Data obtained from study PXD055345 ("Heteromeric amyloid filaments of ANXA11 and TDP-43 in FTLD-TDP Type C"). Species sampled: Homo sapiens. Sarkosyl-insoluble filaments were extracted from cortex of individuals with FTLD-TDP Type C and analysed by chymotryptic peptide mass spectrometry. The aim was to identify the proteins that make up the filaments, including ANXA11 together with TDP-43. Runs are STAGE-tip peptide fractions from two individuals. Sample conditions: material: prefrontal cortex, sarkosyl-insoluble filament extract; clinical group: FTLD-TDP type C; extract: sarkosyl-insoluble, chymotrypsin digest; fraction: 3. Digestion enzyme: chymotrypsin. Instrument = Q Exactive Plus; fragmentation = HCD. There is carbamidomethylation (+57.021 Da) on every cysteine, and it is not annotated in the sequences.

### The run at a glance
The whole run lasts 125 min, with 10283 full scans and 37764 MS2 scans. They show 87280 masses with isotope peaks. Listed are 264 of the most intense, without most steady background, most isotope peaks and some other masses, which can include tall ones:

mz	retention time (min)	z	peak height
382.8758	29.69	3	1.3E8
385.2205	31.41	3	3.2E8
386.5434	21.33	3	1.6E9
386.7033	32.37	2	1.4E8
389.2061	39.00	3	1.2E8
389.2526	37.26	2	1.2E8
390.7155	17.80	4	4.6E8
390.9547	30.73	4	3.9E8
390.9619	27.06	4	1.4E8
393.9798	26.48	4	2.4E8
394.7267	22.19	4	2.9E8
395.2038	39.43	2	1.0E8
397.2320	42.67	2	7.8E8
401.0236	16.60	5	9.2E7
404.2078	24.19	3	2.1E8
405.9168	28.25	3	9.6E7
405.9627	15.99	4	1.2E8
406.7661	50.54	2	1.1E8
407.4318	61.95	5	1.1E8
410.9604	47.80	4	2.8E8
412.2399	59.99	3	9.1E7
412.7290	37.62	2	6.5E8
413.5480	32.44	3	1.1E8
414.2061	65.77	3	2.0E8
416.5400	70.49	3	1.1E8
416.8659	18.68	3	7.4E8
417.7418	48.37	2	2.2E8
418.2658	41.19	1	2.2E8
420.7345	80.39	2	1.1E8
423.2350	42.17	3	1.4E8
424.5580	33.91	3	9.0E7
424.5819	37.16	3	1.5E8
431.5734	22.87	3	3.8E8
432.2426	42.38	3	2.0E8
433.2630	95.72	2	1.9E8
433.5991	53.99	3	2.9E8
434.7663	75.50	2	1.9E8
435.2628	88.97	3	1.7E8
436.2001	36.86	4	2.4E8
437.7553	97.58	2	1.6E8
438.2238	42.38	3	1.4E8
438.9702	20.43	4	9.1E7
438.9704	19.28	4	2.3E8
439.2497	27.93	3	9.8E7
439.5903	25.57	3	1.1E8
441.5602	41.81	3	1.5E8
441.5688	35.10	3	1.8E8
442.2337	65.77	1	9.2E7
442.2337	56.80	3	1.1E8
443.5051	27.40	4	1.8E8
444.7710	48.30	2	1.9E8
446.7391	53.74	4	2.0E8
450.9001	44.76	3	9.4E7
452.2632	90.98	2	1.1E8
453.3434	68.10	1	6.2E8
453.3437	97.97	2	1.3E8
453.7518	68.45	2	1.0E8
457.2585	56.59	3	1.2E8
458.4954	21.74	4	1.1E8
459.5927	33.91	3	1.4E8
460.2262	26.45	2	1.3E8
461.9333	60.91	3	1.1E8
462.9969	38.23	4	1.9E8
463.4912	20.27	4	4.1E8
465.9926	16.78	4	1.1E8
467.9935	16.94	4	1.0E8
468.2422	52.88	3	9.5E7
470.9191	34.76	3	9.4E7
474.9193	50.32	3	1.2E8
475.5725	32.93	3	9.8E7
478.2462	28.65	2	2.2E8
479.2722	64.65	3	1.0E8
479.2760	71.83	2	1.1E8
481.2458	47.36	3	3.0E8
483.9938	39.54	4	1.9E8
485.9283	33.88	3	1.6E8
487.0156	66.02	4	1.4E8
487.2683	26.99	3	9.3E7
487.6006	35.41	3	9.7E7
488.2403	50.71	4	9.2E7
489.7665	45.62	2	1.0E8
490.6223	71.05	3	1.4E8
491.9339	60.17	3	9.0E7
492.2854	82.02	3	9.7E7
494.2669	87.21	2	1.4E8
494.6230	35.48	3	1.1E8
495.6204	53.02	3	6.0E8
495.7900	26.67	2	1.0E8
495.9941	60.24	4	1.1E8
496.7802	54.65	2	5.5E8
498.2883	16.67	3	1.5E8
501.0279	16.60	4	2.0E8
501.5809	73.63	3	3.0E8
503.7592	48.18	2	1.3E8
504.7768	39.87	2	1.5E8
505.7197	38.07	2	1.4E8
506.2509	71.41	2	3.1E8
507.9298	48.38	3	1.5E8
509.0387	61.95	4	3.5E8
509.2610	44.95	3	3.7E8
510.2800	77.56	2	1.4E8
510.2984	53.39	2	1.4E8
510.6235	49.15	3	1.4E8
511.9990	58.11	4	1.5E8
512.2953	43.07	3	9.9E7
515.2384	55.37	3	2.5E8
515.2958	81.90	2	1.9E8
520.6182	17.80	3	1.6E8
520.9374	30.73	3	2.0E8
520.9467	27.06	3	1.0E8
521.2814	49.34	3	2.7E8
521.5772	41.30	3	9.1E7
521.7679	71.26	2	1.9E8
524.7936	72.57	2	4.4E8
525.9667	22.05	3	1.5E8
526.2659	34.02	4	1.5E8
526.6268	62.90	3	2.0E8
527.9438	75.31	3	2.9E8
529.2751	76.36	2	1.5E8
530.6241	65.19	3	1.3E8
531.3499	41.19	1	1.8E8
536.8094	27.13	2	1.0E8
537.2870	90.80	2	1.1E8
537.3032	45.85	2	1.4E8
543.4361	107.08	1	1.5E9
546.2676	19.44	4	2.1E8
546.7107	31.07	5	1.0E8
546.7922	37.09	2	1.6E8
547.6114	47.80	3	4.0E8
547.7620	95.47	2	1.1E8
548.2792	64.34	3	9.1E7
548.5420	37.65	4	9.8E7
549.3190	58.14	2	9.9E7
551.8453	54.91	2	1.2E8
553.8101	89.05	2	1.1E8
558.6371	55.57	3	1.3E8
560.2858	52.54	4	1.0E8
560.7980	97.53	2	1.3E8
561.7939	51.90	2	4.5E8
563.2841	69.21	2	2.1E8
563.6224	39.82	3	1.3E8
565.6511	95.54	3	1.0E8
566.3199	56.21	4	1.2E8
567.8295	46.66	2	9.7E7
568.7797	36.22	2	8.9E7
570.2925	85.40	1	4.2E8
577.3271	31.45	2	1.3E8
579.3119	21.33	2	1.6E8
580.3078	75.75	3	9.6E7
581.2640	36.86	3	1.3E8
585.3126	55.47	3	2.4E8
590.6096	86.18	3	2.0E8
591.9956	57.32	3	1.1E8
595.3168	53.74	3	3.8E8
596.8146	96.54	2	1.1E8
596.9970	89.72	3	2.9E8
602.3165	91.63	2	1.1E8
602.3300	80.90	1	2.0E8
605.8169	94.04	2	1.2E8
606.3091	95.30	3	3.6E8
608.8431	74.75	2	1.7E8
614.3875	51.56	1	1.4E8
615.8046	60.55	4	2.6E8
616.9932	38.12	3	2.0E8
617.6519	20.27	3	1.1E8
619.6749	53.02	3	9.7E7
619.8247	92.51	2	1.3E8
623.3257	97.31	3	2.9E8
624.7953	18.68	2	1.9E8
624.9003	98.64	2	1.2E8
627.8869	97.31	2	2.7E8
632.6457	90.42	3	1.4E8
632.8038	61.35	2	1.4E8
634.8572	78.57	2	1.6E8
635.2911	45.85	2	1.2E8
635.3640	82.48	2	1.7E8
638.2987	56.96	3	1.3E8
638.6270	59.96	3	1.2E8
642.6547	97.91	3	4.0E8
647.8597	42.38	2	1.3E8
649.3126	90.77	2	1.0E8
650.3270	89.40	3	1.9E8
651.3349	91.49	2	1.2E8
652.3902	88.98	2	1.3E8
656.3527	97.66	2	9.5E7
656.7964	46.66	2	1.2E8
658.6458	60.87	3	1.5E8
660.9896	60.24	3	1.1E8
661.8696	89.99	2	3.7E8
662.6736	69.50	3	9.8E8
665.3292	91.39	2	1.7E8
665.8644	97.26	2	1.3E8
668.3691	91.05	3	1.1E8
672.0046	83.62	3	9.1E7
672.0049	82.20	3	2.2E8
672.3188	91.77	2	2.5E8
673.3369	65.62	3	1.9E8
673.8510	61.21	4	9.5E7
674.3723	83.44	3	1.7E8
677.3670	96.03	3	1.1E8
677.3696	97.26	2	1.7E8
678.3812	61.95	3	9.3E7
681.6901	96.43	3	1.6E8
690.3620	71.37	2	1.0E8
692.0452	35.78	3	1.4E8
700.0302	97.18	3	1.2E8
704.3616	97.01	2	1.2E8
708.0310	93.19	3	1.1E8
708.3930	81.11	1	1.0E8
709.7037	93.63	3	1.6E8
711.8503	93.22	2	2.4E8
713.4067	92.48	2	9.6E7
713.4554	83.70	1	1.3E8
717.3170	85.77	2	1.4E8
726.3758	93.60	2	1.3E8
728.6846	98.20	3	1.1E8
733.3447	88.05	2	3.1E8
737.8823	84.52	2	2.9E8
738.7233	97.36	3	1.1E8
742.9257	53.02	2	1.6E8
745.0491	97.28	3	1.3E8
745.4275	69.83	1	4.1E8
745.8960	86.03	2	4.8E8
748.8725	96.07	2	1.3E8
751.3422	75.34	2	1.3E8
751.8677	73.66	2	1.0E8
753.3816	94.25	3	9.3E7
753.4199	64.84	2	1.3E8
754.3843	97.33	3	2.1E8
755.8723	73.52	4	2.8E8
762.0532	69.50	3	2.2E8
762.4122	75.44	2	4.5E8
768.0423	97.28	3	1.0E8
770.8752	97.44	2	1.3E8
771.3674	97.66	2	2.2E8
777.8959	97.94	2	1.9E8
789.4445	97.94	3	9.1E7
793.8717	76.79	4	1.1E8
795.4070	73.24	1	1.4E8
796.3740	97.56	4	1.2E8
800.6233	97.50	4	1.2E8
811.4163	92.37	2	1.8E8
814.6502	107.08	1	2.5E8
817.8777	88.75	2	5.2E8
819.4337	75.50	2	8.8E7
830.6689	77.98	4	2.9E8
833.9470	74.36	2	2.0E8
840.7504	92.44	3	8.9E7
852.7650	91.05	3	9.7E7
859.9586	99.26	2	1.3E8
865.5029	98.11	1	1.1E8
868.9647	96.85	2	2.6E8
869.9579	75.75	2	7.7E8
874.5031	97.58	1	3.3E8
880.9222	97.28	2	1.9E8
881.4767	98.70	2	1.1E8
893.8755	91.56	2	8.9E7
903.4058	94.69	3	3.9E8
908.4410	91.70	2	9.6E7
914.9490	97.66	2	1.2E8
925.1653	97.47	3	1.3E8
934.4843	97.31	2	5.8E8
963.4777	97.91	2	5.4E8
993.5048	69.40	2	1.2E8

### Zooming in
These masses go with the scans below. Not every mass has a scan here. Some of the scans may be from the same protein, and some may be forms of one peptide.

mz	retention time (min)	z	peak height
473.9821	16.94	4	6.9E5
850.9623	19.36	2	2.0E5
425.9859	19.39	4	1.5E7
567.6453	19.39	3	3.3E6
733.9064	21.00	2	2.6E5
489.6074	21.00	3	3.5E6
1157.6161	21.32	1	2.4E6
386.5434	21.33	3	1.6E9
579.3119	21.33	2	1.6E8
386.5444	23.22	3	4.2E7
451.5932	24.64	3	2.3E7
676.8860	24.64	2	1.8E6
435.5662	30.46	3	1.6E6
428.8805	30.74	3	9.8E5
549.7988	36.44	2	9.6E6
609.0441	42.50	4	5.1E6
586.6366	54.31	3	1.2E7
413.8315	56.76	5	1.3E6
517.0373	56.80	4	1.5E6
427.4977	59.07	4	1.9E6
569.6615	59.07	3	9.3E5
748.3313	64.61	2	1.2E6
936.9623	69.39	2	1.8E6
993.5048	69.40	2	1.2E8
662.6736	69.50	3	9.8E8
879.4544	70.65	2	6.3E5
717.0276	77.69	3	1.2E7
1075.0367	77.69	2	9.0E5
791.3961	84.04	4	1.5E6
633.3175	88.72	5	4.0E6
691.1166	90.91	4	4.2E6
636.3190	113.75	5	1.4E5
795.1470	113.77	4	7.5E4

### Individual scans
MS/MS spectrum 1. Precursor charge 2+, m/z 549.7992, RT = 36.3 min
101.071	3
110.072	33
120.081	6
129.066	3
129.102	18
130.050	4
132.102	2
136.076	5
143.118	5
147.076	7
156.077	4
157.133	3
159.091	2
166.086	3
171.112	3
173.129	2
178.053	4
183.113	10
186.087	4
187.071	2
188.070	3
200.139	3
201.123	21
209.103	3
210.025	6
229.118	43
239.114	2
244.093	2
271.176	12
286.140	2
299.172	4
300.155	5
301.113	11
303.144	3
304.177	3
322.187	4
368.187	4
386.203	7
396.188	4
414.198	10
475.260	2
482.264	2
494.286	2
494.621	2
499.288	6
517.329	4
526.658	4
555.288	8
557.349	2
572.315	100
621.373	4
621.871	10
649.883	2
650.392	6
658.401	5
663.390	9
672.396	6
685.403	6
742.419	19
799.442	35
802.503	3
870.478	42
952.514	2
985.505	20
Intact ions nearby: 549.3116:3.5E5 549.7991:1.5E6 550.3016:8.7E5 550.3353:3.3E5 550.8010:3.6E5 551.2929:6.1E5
Rank 1: LDAGGIPRTAQ, probability 99%
From: Calcium/calmodulin-dependent protein kinase type II subunit alpha (CAMK2A, Q9UQM7)
Peak annotations: {"572.315": "y5+", "229.118": "b2+", "870.478": "y9+", "799.442": "y8+", "201.123": "a2+", "985.505": "y10+", "742.419": "y7+", "301.113": "int. DAGG", "414.198": "b5+", "555.288": "y5-NH3+", "147.076": "y1+", "386.203": "a5+", "685.403": "y6+", "300.155": "b3+", "143.118": "int. GI-CO", "299.172": "int. AGGI", "396.188": "b5-H2O+", "186.087": "int. AGG", "130.050": "y1-NH3+", "171.112": "int. GI", "101.071": "imm Q", "129.066": "y1-H2O+", "244.093": "int. DAG", "187.071": "int. DA", "475.260": "y4+", "952.514": "b10+"}

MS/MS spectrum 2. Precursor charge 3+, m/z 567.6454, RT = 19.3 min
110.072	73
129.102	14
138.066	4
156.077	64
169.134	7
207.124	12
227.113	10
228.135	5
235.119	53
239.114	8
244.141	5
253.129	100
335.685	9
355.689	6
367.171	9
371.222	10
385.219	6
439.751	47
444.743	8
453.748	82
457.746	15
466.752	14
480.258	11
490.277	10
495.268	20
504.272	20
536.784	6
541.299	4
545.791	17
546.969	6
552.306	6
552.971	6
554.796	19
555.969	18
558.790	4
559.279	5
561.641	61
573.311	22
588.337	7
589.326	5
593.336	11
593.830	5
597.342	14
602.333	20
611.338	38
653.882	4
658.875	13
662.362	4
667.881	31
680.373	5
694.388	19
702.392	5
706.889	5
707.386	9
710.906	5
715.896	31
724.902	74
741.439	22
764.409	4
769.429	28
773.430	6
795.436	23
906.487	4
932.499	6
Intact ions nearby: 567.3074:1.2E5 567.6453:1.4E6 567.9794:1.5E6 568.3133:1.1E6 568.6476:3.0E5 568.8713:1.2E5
Rank 1: SRNSKPVHTTILNPH, probability 99%
From: Calcium/calmodulin-dependent protein kinase type II subunit alpha (CAMK2A, Q9UQM7)
Peak annotations: {"253.129": "y2+", "453.748": "b8++", "724.902": "b13++", "110.072": "imm H", "156.077": "y1+", "561.641": "p-H2O+++", "235.119": "y2-H2O+", "611.338": "b11++", "667.881": "b12++", "715.896": "b13-H2O++", "769.429": "b7+", "795.436": "y7+", "573.311": "b5+", "741.439": "a7+", "504.272": "b9++", "495.268": "b9-H2O++", "602.333": "b11-H2O++", "554.796": "b10++", "694.388": "y6+", "545.791": "b10-H2O++", "457.746": "y8-H2O++", "466.752": "y8++", "658.875": "b12-H2O++", "593.336": "y5+", "480.258": "y4+", "227.113": "b2-NH3+", "367.171": "y3+", "335.685": "b6++", "444.743": "b8-H2O++", "239.114": "int. HT", "385.219": "b7++", "773.430": "b14++", "932.499": "y8+", "244.141": "b2+", "228.135": "int. LN", "906.487": "b8+", "138.066": "y1-H2O+"}

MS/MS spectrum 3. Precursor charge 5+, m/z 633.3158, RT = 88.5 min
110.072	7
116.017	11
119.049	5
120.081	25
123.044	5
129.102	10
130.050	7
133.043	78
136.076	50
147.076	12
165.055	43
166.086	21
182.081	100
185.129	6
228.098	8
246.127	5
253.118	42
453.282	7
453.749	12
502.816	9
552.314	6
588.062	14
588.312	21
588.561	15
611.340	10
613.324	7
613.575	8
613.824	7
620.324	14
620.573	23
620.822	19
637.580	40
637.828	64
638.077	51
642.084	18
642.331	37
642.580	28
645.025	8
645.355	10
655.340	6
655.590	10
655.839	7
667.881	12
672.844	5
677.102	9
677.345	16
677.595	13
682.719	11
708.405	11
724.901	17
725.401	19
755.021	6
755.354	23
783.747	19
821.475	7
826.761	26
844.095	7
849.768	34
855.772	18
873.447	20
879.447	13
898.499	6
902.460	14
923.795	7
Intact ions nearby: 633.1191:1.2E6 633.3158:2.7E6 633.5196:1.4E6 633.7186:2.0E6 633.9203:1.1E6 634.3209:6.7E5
Rank 1: SRNSKPVHTTILNPHIHLMGDESACIAY at M+1, probability 25%; or SRNSKPVHTTILN[+0.9840]PHIHLMGDESACIAY, probability 25%; or other, probability 50%
The 1 Da shift has two readings: isotope or deamidation.
From: Calcium/calmodulin-dependent protein kinase type II subunit alpha (CAMK2A, Q9UQM7), if the peptide is right
Peak annotations (first sequence): {"182.081": "y1+", "133.043": "imm C(cam)", "136.076": "imm Y", "253.118": "y2+", "826.761": "b22+++", "725.401": "b13++ isotope", "783.747": "b21+++", "855.772": "b23+++", "724.901": "b13++", "879.447": "b24+++", "453.749": "b8++", "667.881": "b12++", "682.719": "b18+++", "645.355": "b17+++ isotope", "611.340": "b11++", "645.025": "b17+++", "110.072": "imm H", "898.499": "b16++"}

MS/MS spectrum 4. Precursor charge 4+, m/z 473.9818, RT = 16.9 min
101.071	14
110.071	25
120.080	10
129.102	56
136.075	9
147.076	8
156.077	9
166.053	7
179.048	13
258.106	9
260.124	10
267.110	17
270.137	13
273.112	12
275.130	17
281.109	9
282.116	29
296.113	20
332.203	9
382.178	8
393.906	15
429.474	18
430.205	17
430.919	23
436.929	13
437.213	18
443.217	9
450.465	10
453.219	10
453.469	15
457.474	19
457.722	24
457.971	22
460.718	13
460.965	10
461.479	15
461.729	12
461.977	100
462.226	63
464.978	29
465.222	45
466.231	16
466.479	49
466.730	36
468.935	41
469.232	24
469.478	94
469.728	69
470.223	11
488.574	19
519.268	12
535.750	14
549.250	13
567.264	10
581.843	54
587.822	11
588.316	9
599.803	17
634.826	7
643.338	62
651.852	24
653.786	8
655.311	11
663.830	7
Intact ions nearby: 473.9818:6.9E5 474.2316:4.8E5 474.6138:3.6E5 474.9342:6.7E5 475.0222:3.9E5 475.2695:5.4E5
Rank 1: no reliable match

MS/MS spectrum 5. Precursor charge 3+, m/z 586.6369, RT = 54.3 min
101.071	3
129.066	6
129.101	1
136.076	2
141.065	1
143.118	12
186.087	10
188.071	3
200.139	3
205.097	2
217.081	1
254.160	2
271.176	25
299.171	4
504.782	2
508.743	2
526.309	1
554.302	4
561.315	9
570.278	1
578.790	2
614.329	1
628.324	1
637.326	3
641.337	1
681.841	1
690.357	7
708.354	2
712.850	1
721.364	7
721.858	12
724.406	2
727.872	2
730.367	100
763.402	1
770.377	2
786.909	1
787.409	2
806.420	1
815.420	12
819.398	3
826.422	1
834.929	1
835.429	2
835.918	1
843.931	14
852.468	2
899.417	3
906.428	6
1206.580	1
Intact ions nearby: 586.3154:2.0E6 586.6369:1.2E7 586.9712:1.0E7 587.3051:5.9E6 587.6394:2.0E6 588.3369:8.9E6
Rank 1: AGGIPRTAQSEETRVW, probability 99%
From: Calcium/calmodulin-dependent protein kinase type II subunit alpha (CAMK2A, Q9UQM7)
Peak annotations: {"730.367": "y12++", "271.176": "a4+", "843.931": "y15++", "815.420": "y14++", "721.858": "y12-NH3++", "186.087": "b3+", "561.315": "y4+", "721.364": "y12-H2O++", "690.357": "y5+", "906.428": "y7+", "129.066": "b2+", "554.302": "int. PRTAQ", "299.171": "b4+", "101.071": "a2+", "819.398": "y6+", "852.468": "b9+", "727.872": "b14++", "205.097": "y1+", "787.409": "y13++ isotope", "508.743": "y8-H2O++", "724.406": "b8+", "254.160": "int. PR", "835.429": "y15-H2O++ isotope", "641.337": "int. PRTAQS", "806.420": "y14-H2O++", "1206.580": "y10+", "834.929": "y15-H2O++", "786.909": "y13++", "681.841": "y11++", "217.081": "int. SE"}

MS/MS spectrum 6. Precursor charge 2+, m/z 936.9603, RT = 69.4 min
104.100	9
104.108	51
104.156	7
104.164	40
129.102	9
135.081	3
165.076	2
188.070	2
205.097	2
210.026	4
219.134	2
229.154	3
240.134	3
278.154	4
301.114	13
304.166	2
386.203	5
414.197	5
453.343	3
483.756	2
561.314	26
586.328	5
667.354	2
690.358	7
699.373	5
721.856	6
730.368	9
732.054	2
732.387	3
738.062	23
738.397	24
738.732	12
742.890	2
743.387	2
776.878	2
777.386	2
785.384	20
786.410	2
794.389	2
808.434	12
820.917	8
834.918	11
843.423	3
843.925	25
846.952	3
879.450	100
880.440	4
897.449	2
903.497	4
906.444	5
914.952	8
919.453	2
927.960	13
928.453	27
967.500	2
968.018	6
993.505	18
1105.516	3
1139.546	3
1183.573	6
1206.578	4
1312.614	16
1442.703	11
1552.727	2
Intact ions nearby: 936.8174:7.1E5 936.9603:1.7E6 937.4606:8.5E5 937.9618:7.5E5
Compared with scan 5, the neutral mass is about 115.02 Da heavier. The peaks in common include that scan's y1+, y4+, y5+, y10+, y12++ and y15++. Moved by the same mass, divided by the ion's charge: scan 5's b4+ to 414.197 (b5+ here), b9+ to 967.500 (b10+ here), b14++ to 785.384 (b15++ here).
Rank 1: DAGGIPRTAQSEETRVW, probability 99%
From: Calcium/calmodulin-dependent protein kinase type II subunit alpha (CAMK2A, Q9UQM7)
Peak annotations: {"879.450": "y16++", "928.453": "p-NH3++", "561.314": "y4+", "843.925": "y15++", "785.384": "b15++", "1312.614": "b13+", "927.960": "p-H2O++", "301.114": "b4+", "834.918": "b16++", "1442.703": "y12-NH3+", "730.368": "y12++", "690.358": "y5+", "721.856": "y12-NH3++", "1183.573": "b12+", "386.203": "a5+", "414.197": "b5+", "1206.578": "y10+", "1105.516": "y9+", "304.166": "y2+", "667.354": "b7+", "777.386": "b15-NH3++ isotope", "967.500": "b10+", "776.878": "b15-NH3++", "205.097": "y1+", "1552.727": "b15-NH3+"}

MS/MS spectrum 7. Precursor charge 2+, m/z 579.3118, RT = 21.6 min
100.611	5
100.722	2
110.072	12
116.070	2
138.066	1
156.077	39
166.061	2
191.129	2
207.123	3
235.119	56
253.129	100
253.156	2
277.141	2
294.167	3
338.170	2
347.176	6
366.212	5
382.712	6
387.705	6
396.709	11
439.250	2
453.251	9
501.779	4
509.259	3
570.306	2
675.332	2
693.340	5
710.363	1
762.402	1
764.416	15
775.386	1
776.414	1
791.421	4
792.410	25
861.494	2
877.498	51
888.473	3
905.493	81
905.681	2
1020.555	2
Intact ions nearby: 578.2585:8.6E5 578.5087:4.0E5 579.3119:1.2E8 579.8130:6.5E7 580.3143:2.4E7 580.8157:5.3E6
Rank 1: HRSGAPSVLPH, probability 99%
From: Calcium/calmodulin-dependent protein kinase type II subunit alpha (CAMK2A, Q9UQM7)
Peak annotations: {"253.129": "y2+", "905.493": "b9+", "235.119": "y2-H2O+", "877.498": "a9+", "156.077": "y1+", "792.410": "b8+", "764.416": "a8+", "110.072": "imm H", "396.709": "b8++", "453.251": "b9++", "387.705": "b8-H2O++", "347.176": "b7++", "366.212": "y3+", "693.340": "b7+", "501.779": "b10++", "509.259": "b5+", "888.473": "b9-NH3+", "294.167": "b2+", "675.332": "b7-H2O+", "338.170": "b7-H2O++", "277.141": "b2-NH3+", "570.306": "p-H2O++", "1020.555": "y10+", "775.386": "b8-NH3+", "138.066": "y1-H2O+"}

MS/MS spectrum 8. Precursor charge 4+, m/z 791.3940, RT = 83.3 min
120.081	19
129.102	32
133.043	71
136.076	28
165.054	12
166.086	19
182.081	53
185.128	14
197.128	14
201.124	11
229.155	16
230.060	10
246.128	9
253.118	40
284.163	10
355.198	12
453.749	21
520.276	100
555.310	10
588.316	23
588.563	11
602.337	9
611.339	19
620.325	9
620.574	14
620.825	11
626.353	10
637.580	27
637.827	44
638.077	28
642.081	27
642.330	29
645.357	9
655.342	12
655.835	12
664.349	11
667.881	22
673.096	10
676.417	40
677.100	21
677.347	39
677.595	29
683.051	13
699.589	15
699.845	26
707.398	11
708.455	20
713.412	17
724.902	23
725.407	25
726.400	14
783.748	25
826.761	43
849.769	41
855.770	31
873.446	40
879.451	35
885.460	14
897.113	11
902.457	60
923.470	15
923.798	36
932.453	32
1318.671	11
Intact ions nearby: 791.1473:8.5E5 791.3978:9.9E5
Rank 1: SRNSKPVHTTILNPHIHLMGDESACIAY at M+1, probability 80%; or other, probability 20%
From: Calcium/calmodulin-dependent protein kinase type II subunit alpha (CAMK2A, Q9UQM7), if the peptide is right
Peak annotations: {"133.043": "imm C(cam)", "182.081": "y1+", "826.761": "b22+++", "253.118": "y2+", "879.451": "b24+++", "855.770": "b23+++", "136.076": "imm Y", "783.748": "b21+++", "725.407": "b13++ isotope", "724.902": "b13++", "667.881": "b12++", "453.749": "b8++", "611.339": "b11++", "726.400": "b19+++", "1318.671": "b24++", "602.337": "b11-H2O++"}

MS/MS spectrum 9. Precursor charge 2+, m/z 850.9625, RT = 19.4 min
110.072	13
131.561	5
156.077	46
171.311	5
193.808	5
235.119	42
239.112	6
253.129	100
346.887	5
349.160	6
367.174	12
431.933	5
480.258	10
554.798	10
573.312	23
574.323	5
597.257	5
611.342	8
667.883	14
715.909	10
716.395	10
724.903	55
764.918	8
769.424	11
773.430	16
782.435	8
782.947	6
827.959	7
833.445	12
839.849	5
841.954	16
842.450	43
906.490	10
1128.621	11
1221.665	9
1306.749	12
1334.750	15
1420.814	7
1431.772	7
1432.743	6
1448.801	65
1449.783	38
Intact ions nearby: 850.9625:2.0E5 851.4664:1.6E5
The same neutral mass as scan 2, at another charge and at about the same time. Shared peaks include scan 2's b11++, b12++, b13++, b14++, y1+, y2+, y3+ and y4+.
Rank 1: SRNSKPVHTTILNPH, probability 99%
From: Calcium/calmodulin-dependent protein kinase type II subunit alpha (CAMK2A, Q9UQM7)
Peak annotations: {"253.129": "y2+", "1448.801": "b13+", "724.903": "b13++", "156.077": "y1+", "842.450": "p-NH3++", "235.119": "y2-H2O+", "573.312": "b5+", "773.430": "b14++", "841.954": "p-H2O++", "1334.750": "b12+", "667.883": "b12++", "110.072": "imm H", "367.174": "y3+", "1128.621": "y10+", "716.395": "b13-NH3++", "480.258": "y4+", "906.490": "b8+", "554.798": "b10++", "1221.665": "b11+", "611.342": "b11++", "764.918": "b14-NH3++", "1420.814": "a13+", "1431.772": "b13-NH3+", "349.160": "y3-H2O+", "239.112": "int. HT"}

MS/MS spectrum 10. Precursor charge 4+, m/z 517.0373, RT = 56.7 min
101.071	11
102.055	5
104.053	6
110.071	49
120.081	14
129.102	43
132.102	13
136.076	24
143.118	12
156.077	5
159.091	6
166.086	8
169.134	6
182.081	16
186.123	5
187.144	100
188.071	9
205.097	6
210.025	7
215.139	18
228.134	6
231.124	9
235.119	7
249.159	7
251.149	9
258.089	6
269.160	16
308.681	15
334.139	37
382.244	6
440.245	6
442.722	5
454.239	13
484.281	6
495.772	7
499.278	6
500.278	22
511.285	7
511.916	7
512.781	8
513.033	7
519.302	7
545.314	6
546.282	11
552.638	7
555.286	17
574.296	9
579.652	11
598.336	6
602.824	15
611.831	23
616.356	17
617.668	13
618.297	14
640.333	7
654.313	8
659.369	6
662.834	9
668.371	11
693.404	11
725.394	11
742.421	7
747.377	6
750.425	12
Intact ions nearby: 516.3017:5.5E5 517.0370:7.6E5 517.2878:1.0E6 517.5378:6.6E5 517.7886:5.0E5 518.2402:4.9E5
Rank 1: SRN[+0.9840]SKPVHTTILNPHIHL, probability 95%
From: Calcium/calmodulin-dependent protein kinase type II subunit alpha (CAMK2A, Q9UQM7)
Peak annotations: {"110.071": "imm H", "611.831": "b11++", "616.356": "y5+", "555.286": "b10++", "269.160": "y2+", "602.824": "b11-H2O++", "308.681": "y5++", "454.239": "b8++", "132.102": "y1+", "546.282": "b10-H2O++", "668.371": "b12++", "725.394": "b13++", "251.149": "y2-H2O+", "574.296": "b5+", "512.781": "p-NH3++++", "654.313": "b6-NH3+", "519.302": "y4+", "513.033": "p-NH3++++ isotope", "659.369": "b12-H2O++", "382.244": "y3+"}

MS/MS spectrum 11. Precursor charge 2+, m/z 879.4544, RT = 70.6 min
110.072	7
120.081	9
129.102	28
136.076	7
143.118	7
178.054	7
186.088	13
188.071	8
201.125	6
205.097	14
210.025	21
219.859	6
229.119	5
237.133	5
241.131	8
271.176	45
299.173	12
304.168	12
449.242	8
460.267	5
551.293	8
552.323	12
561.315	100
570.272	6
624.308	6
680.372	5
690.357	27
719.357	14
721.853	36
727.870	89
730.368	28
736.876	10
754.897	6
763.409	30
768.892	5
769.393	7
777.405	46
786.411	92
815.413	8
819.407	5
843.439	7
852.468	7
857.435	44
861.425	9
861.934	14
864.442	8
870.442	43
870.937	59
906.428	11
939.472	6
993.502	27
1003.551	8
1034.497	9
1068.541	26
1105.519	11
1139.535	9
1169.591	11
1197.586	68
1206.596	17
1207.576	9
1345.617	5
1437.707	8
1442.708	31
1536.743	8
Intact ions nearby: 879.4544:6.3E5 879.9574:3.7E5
Same neutral mass as scan 5, at another charge, but 16 min later. Recurring here: that scan's b14++, y1+, y4+, y5+, y6+, y7+, y12++ and y14++.
Rank 1: AGGIPRTAQSEETRVW, probability 99%
From: Calcium/calmodulin-dependent protein kinase type II subunit alpha (CAMK2A, Q9UQM7)
Peak annotations: {"561.315": "y4+", "727.870": "b14++", "1197.586": "b12+", "870.937": "p-NH3++", "777.405": "b15++", "271.176": "a4+", "870.442": "p-H2O++", "721.853": "y12-NH3++", "1442.708": "y12-NH3+", "730.368": "y12++", "690.357": "y5+", "1068.541": "b11+", "719.357": "b14-NH3++", "205.097": "y1+", "186.088": "b3+", "304.168": "y2+", "552.323": "b6+", "299.173": "b4+", "1105.519": "y9+", "906.428": "y7+", "1169.591": "a12+", "1034.497": "y8+", "815.413": "y14++", "1437.707": "b14-NH3+", "852.468": "b9+", "769.393": "b15-NH3++ isotope", "819.407": "y6+", "768.892": "b15-NH3++", "460.267": "y3+"}

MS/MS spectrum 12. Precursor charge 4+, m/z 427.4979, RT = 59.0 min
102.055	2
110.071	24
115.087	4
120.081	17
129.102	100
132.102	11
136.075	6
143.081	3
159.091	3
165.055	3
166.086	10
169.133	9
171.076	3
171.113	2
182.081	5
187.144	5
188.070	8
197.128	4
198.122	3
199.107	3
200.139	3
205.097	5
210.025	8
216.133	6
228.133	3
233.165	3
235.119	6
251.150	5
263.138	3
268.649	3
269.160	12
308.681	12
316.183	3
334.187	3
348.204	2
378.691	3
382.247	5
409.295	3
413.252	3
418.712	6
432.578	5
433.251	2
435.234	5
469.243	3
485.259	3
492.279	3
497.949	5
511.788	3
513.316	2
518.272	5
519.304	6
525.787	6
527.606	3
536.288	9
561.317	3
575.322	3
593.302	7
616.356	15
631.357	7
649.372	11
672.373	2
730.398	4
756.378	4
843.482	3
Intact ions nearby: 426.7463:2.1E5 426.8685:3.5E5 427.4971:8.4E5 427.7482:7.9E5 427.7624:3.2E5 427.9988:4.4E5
Against scan 10, the neutral mass is about 358.16 Da lighter. The peaks in common include scan 10's y1+, y2+, y3+, y4+, y5+ and y5++. Moved by the same mass: that scan's b5+ to 216.133 (b2+ here).
Rank 1: SKPVHTTILNPHIHL, probability 99%
From: Calcium/calmodulin-dependent protein kinase type II subunit alpha (CAMK2A, Q9UQM7)
Peak annotations: {"110.071": "imm H", "616.356": "y5+", "269.160": "y2+", "308.681": "y5++", "132.102": "y1+", "216.133": "b2+", "519.304": "y4+", "382.247": "y3+", "435.234": "int. PVHT", "432.578": "y11+++", "497.949": "y13+++", "251.150": "y2-H2O+", "730.398": "y6+", "198.122": "b2-H2O+", "334.187": "int. PVH", "843.482": "y7+", "485.259": "int. PHIH", "199.107": "b2-NH3+", "348.204": "int. PHI"}

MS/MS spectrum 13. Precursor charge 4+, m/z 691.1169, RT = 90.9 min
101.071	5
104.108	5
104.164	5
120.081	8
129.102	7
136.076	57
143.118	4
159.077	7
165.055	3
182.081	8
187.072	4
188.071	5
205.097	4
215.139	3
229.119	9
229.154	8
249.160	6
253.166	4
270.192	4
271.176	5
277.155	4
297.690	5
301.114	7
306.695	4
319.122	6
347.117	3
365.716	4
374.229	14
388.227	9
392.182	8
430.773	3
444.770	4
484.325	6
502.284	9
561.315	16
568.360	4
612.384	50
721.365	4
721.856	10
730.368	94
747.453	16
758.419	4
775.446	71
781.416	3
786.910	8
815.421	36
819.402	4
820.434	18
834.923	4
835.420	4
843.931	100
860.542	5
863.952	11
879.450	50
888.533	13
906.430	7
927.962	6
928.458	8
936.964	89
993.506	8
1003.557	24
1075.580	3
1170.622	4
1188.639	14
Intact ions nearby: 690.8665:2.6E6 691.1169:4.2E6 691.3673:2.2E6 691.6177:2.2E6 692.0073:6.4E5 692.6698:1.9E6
Rank 1: IRITQYLDAGGIPRTAQSEETRVW at M+1, probability 99%
From: Calcium/calmodulin-dependent protein kinase type II subunit alpha (CAMK2A, Q9UQM7)
Peak annotations: {"843.931": "y15++", "730.368": "y12++", "936.964": "y17++", "775.446": "b6+", "136.076": "imm Y", "879.450": "y16++", "612.384": "b5+", "815.421": "y14++", "1003.557": "b8+", "747.453": "a6+", "561.315": "y4+", "1188.639": "b11+", "888.533": "b7+", "721.856": "y12-NH3++", "229.119": "int. LD", "388.227": "b6++", "502.284": "b8++", "392.182": "int. YLD", "786.910": "y13++", "993.506": "y18++", "928.458": "y17-NH3++", "906.430": "y7+", "301.114": "int. DAGG", "159.077": "int. DA-CO", "484.325": "b4+", "927.962": "y17-H2O++", "249.160": "int. YL-CO", "101.071": "imm Q", "297.690": "b5-H2O++", "835.420": "y15-NH3++", "187.072": "int. DA", "205.097": "y1+", "758.419": "b6-NH3+", "270.192": "b2+", "721.365": "y12-H2O++", "253.166": "b2-NH3+", "1170.622": "b11-H2O+", "306.695": "b5++", "444.770": "b7++", "819.402": "y6+", "277.155": "int. YL", "834.923": "y15-H2O++", "215.139": "int. IT"}

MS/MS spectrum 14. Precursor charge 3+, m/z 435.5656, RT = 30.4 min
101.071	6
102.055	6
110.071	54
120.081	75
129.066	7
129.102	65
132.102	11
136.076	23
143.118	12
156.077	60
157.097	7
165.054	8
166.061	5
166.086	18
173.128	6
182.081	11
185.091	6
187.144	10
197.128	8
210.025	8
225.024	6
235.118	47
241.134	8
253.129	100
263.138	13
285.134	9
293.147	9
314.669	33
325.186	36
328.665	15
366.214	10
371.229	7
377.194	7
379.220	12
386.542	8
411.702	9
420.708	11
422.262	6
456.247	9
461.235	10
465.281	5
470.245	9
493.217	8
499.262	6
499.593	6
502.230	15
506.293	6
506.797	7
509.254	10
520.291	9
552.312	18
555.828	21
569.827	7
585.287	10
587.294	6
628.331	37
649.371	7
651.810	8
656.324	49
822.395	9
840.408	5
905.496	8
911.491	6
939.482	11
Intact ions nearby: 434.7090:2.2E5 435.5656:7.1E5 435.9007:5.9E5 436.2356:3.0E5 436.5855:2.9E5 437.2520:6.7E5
Against scan 7, the neutral mass is about 147.07 Da heavier. The peaks in common include that scan's y1+, y2+ and y3+. Moved by the same mass, divided by the ion's charge: that scan's b5+ to 656.324 (b6+ here), b7+ to 840.408 (b8+ here), b7++ to 420.708 (b8++ here), b8+ to 939.482 (b9+ here), b8++ to 470.245 (b9++ here).
Rank 1: FHRSGAPSVLPH, probability 99%
From: Calcium/calmodulin-dependent protein kinase type II subunit alpha (CAMK2A, Q9UQM7)
Peak annotations: {"253.129": "y2+", "120.081": "imm F", "156.077": "y1+", "110.071": "imm H", "656.324": "b6+", "235.118": "y2-H2O+", "628.331": "a6+", "325.186": "y6++", "552.312": "y5+", "328.665": "b6++", "420.708": "b8++", "939.482": "b9+", "585.287": "b5+", "461.235": "b9-H2O++", "366.214": "y3+", "285.134": "b2+", "822.395": "b8-H2O+", "293.147": "b5++", "470.245": "b9++", "411.702": "b8-H2O++", "386.542": "y11+++", "129.066": "int. GA", "157.097": "int. PS-CO", "377.194": "b7++", "649.371": "y6+", "185.091": "int. PS", "101.071": "int. GA-CO", "840.408": "b8+", "465.281": "y4+"}

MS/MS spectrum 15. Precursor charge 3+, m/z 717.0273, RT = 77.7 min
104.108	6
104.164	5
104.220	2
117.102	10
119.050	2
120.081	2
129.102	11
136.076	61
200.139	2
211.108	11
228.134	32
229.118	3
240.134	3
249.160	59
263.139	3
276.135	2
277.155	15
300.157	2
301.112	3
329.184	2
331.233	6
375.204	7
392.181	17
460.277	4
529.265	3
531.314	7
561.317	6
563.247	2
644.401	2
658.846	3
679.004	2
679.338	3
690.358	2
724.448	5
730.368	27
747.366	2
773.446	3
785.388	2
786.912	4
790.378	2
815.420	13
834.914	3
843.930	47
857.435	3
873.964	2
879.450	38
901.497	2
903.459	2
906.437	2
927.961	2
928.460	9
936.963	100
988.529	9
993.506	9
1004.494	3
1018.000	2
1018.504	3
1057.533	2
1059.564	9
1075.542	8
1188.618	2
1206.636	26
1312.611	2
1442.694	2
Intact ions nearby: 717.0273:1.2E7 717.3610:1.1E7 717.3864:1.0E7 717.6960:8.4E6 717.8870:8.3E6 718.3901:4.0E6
Compared with scan 6, this peptide measures about 276.15 Da heavier. Recurring here: that scan's y4+, y15++ and y16++.
Rank 1: YLDAGGIPRTAQSEETRVW, probability 99%
From: Calcium/calmodulin-dependent protein kinase type II subunit alpha (CAMK2A, Q9UQM7)
Peak annotations: {"936.963": "y17++", "136.076": "imm Y", "249.160": "a2+", "843.930": "y15++", "879.450": "y16++", "228.134": "int. GGI", "730.368": "b14++", "392.181": "b3+", "277.155": "b2+", "815.420": "y14++", "993.506": "y18++", "928.460": "y17-NH3++", "561.317": "y4+", "786.912": "y13++", "229.118": "int. LD", "301.112": "int. DAGG", "927.961": "y17-H2O++", "906.437": "y7+", "1442.694": "b14-NH3+", "300.157": "int. LDA"}

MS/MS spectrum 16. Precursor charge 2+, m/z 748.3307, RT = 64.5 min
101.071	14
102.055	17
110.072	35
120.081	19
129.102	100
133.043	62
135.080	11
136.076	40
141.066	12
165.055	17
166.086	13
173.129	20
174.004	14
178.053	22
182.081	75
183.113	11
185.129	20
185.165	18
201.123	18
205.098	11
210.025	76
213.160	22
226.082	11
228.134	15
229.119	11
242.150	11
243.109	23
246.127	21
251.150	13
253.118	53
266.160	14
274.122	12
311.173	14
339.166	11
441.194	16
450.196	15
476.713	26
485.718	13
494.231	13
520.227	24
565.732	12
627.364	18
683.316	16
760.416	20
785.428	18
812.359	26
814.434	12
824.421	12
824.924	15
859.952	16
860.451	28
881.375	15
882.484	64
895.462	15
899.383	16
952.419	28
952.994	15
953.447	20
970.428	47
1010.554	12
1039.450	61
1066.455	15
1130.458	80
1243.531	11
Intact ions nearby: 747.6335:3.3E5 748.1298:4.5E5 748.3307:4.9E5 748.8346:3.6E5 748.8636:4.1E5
Rank 1: IHLM[+15.9949]GDESACIAY, probability 99%
From: Calcium/calmodulin-dependent protein kinase type II subunit alpha (CAMK2A, Q9UQM7)
Peak annotations: {"1130.458": "b10+", "182.081": "y1+", "133.043": "imm C(cam)", "253.118": "y2+", "970.428": "b9+", "136.076": "imm Y", "110.072": "imm H", "952.419": "b9-H2O+", "476.713": "b9-H2O++", "812.359": "b7+", "102.055": "imm E", "683.316": "b6+", "441.194": "b8-H2O++", "899.383": "b8+", "881.375": "b8-H2O+", "1066.455": "b10-CH4SO+", "450.196": "b8++", "485.718": "b9++", "251.150": "b2+", "565.732": "b10++", "1243.531": "b11+"}

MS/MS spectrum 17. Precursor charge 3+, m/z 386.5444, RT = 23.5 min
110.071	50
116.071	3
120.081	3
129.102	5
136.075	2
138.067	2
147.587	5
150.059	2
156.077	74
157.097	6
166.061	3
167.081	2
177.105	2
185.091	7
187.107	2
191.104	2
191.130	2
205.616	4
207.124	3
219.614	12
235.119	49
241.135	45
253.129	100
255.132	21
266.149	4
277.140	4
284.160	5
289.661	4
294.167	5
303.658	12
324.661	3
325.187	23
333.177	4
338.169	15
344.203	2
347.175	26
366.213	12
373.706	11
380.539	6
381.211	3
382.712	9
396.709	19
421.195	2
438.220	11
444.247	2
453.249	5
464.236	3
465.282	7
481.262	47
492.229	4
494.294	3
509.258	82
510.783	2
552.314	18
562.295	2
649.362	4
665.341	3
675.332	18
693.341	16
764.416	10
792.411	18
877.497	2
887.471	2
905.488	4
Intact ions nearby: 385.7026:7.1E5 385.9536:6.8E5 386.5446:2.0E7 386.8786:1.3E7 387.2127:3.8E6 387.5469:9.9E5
Same neutral mass as scan 7, at another charge, but 2 min later. Recurring here: scan 7's b7++, b8+, b8++, b9+, b9++, y1+, y2+ and y3+.
Rank 1: HRSGAPSVLPH, probability 99%
From: Calcium/calmodulin-dependent protein kinase type II subunit alpha (CAMK2A, Q9UQM7)
Peak annotations: {"253.129": "y2+", "509.258": "b5+", "156.077": "y1+", "110.071": "imm H", "235.119": "y2-H2O+", "481.262": "a5+", "347.175": "b7++", "325.187": "y6++", "255.132": "b5++", "396.709": "b8++", "552.314": "y5+", "792.411": "b8+", "675.332": "b7-H2O+", "693.341": "b7+", "338.169": "b7-H2O++", "366.213": "y3+", "219.614": "b4++", "303.658": "b6++", "438.220": "b4+", "764.416": "a8+", "465.282": "y4+", "185.091": "int. PS", "157.097": "int. PS-CO", "380.539": "p-H2O+++", "453.249": "b9++", "147.587": "b2++", "284.160": "int. PSV", "294.167": "b2+", "277.140": "b2-NH3+", "492.229": "b5-NH3+", "905.488": "b9+", "649.362": "y6+", "266.149": "int. PSV-H2O", "494.294": "int. PSVLP", "421.195": "b4-NH3+", "877.497": "a9+", "167.081": "int. PS-H2O", "138.067": "y1-H2O+", "187.107": "int. SV", "191.104": "b3++", "510.783": "y10++", "444.247": "b9-H2O++"}

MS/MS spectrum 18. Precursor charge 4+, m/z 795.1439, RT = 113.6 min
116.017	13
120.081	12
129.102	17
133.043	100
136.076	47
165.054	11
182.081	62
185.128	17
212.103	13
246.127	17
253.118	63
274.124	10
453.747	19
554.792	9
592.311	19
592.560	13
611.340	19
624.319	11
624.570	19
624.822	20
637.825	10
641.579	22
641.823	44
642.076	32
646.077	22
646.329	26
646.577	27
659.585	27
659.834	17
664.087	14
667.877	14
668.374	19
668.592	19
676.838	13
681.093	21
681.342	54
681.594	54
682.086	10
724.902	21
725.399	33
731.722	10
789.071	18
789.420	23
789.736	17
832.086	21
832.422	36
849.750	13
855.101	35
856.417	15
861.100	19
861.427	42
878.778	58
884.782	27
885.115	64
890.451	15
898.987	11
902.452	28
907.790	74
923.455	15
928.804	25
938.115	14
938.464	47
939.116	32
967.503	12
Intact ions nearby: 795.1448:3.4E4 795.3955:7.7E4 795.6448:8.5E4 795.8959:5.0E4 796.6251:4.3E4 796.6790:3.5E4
Compared with scan 2, the neutral mass is about 1476.63 Da heavier. Recurring here: that scan's b8++, b10++, b11++, b12++ and b13++.
Rank 1: SRNSKPVHTTILNPHIHLM[+15.9949]GDESACIAY, probability 90%
From: Calcium/calmodulin-dependent protein kinase type II subunit alpha (CAMK2A, Q9UQM7)
Peak annotations: {"133.043": "imm C(cam)", "885.115": "b24+++ isotope", "253.118": "y2+", "182.081": "y1+", "136.076": "imm Y", "861.427": "b23+++ isotope", "832.422": "b22+++ isotope", "725.399": "b13++ isotope", "884.782": "b24+++", "724.902": "b13++", "832.086": "b22+++", "861.100": "b23+++", "668.374": "b12++ isotope", "611.340": "b11++", "453.747": "b8++", "789.071": "b21+++", "667.877": "b12++", "938.115": "b25+++", "731.722": "b19+++", "554.792": "b10++"}

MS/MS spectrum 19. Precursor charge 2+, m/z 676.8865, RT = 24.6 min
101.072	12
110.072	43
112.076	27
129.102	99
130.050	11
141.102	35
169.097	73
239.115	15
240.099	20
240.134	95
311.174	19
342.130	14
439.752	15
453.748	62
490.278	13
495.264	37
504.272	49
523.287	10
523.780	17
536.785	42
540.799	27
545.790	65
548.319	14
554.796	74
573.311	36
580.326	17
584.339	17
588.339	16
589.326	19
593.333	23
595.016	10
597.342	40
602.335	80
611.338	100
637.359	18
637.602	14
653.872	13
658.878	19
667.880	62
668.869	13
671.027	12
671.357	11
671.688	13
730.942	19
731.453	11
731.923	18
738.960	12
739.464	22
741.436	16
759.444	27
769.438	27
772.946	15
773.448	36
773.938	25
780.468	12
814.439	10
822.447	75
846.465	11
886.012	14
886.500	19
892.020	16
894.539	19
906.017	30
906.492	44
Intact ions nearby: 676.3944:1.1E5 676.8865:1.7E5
Against scan 9, this peptide measures about 348.15 Da lighter. Shared peaks include scan 9's b5+, b8+, b10++ and b11++. Shifted by that mass: that scan's y10+ to 780.468 (y7+ here).
Rank 1: SRNSKPVHTTIL, probability 99%
From: Calcium/calmodulin-dependent protein kinase type II subunit alpha (CAMK2A, Q9UQM7)
Peak annotations: {"611.338": "b11++", "602.335": "b11-H2O++", "554.796": "b10++", "545.790": "b10-H2O++", "667.880": "p-H2O++", "453.748": "b8++", "504.272": "b9++", "906.492": "b8+", "110.072": "imm H", "495.264": "b9-H2O++", "573.311": "b5+", "769.438": "b7+", "584.339": "y5+", "741.436": "a7+", "780.468": "y7+"}

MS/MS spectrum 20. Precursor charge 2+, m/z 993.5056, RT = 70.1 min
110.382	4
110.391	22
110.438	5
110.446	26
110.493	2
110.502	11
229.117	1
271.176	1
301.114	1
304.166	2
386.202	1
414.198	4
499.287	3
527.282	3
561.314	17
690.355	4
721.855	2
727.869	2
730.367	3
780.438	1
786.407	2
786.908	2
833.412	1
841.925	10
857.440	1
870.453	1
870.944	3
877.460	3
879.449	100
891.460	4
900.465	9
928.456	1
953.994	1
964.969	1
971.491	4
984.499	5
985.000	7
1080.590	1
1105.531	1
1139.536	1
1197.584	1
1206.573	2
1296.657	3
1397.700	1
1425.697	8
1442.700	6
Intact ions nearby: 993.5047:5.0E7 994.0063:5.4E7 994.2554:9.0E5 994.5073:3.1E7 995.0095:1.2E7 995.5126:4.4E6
Against scan 6, the neutral mass is about 113.09 Da heavier. Shared peaks include that scan's y2+, y4+, y5+, y9+, y10+, y12++ and y16++. Shifted by that mass: that scan's b4+ to 414.198 (b5+ here), b5+ to 527.282 (b6+ here), b7+ to 780.438 (b8+ here), b12+ to 1296.657 (b13+ here), b13+ to 1425.697 (b14+ here).
Rank 1: LDAGGIPRTAQSEETRVW, probability 99%
From: Calcium/calmodulin-dependent protein kinase type II subunit alpha (CAMK2A, Q9UQM7)
Peak annotations: {"879.449": "y16++", "561.314": "y4+", "841.925": "b16++", "1425.697": "b14+", "985.000": "p-NH3++", "1442.700": "y12-NH3+", "984.499": "p-H2O++", "891.460": "b17++", "414.198": "b5+", "690.355": "y5+", "730.367": "y12++", "499.287": "a6+", "870.944": "y16-NH3++", "1296.657": "b13+", "527.282": "b6+", "786.908": "y13++", "721.855": "y12-NH3++", "1206.573": "y10+", "304.166": "y2+", "1105.531": "y9+", "386.202": "a5+", "301.114": "int. DAGG", "780.438": "b8+", "928.456": "y17-NH3++", "833.412": "b16-NH3++", "229.117": "b2+", "1397.700": "a14+"}

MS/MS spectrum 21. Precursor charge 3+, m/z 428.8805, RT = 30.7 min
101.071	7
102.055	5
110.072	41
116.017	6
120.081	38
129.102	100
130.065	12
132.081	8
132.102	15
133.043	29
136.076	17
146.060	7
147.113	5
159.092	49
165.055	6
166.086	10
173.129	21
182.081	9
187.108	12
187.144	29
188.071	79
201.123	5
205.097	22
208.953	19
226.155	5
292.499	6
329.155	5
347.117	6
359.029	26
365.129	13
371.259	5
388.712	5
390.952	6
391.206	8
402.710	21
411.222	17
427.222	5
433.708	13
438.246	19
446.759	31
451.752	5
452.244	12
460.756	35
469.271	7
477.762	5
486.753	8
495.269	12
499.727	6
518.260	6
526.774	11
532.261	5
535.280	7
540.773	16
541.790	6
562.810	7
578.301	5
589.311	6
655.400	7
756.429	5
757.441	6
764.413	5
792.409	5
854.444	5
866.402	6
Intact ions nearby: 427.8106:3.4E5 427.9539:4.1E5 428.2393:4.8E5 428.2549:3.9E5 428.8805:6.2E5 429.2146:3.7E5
Rank 1: KDNIRHGVCW, probability 90%
From: Histone-lysine N-methyltransferase SETD7 (SETD7, Q8WTS6)
Peak annotations: {"159.092": "imm W", "110.072": "imm H", "460.756": "b8++", "133.043": "imm C(cam)", "205.097": "y1+", "402.710": "b7-NH3++", "411.222": "b7++", "540.773": "b9++", "365.129": "y2+", "452.244": "b8-NH3++", "347.117": "y2-H2O+", "532.261": "b9-NH3++", "764.413": "b6+", "451.752": "b8-H2O++"}

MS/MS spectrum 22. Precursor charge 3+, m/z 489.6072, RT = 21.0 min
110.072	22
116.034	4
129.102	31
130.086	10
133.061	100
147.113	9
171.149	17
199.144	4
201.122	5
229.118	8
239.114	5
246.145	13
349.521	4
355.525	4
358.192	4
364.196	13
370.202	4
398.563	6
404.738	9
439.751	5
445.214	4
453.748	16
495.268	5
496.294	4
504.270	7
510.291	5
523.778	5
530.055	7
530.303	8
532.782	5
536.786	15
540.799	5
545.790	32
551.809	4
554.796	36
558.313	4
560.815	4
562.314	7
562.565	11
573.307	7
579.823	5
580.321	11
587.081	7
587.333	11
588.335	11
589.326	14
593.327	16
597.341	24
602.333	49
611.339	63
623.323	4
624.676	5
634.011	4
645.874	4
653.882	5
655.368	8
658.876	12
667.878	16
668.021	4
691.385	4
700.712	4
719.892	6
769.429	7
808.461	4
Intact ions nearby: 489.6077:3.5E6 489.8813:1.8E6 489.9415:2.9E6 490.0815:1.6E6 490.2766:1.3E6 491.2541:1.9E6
Compared with scan 19, the neutral mass is about 114.04 Da heavier. Shared peaks include scan 19's b5+, b7+, b8++, b9++, b10++ and b11++.
Rank 1: SRNSKPVHTTILN, probability 99%
From: Calcium/calmodulin-dependent protein kinase type II subunit alpha (CAMK2A, Q9UQM7)
Peak annotations: {"133.061": "y1+", "611.339": "b11++", "602.333": "b11-H2O++", "554.796": "b10++", "545.790": "b10-H2O++", "110.072": "imm H", "667.878": "b12++", "453.748": "b8++", "246.145": "y2+", "658.876": "b12-H2O++", "229.118": "y2-NH3+", "504.270": "b9++", "769.429": "b7+", "573.307": "b5+", "495.268": "b9-H2O++", "239.114": "int. HT", "445.214": "b4+", "116.034": "y1-NH3+"}

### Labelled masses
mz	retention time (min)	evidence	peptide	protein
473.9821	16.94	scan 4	no label	-
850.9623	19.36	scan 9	SRNSKPVHTTILNPH	CAMK2A
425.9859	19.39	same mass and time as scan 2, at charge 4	SRNSKPVHTTILNPH	CAMK2A
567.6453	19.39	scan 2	SRNSKPVHTTILNPH	CAMK2A
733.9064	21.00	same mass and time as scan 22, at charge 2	SRNSKPVHTTILN	CAMK2A
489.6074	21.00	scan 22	SRNSKPVHTTILN	CAMK2A
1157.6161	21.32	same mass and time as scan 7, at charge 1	HRSGAPSVLPH	CAMK2A
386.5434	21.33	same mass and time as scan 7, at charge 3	HRSGAPSVLPH	CAMK2A
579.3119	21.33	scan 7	HRSGAPSVLPH	CAMK2A
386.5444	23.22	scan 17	HRSGAPSVLPH	CAMK2A
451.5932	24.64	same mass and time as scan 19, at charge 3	SRNSKPVHTTIL	CAMK2A
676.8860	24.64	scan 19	SRNSKPVHTTIL	CAMK2A
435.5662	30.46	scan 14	FHRSGAPSVLPH	CAMK2A
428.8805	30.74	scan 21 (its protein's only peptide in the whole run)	KDNIRHGVCW	SETD7 (rests on one peptide)
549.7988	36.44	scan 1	LDAGGIPRTAQ	CAMK2A
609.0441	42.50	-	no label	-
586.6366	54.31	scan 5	AGGIPRTAQSEETRVW	CAMK2A
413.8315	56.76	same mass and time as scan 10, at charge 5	SRN[+0.9840]SKPVHTTILNPHIHL	CAMK2A
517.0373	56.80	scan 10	SRN[+0.9840]SKPVHTTILNPHIHL	CAMK2A
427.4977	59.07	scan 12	SKPVHTTILNPHIHL	CAMK2A
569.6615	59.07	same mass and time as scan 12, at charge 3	SKPVHTTILNPHIHL	CAMK2A
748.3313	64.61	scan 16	IHLM[+15.9949]GDESACIAY	CAMK2A
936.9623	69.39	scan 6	DAGGIPRTAQSEETRVW	CAMK2A
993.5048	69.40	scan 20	LDAGGIPRTAQSEETRVW	CAMK2A
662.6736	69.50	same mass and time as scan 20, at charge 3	LDAGGIPRTAQSEETRVW	CAMK2A
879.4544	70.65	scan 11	AGGIPRTAQSEETRVW	CAMK2A
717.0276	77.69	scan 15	YLDAGGIPRTAQSEETRVW	CAMK2A
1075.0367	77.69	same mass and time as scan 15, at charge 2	YLDAGGIPRTAQSEETRVW	CAMK2A
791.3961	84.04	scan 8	SRNSKPVHTTILNPHIHLMGDESACIAY at M+1 (uncertain)	CAMK2A, if the peptide is right
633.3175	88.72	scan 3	SRNSKPVHTTILNPHIHLMGDESACIAY at M+1 (only a guess)	CAMK2A, if the peptide is right
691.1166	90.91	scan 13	IRITQYLDAGGIPRTAQSEETRVW at M+1	CAMK2A
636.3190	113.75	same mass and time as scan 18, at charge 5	SRNSKPVHTTILNPHIHLM[+15.9949]GDESACIAY	CAMK2A
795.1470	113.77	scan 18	SRNSKPVHTTILNPHIHLM[+15.9949]GDESACIAY	CAMK2A

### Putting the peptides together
- Scans 1, 2, 5, 6, 7, 9, 10, 11, 12, 13, 14, 15, 16, 17, 18, 19, 20 and 22: 15 peptides of Calcium/calmodulin-dependent protein kinase type II subunit alpha (CAMK2A, Q9UQM7). These scans cover residues 404-455 and 467-478 of its 478 residues. Scans 3 and 8 may belong here too.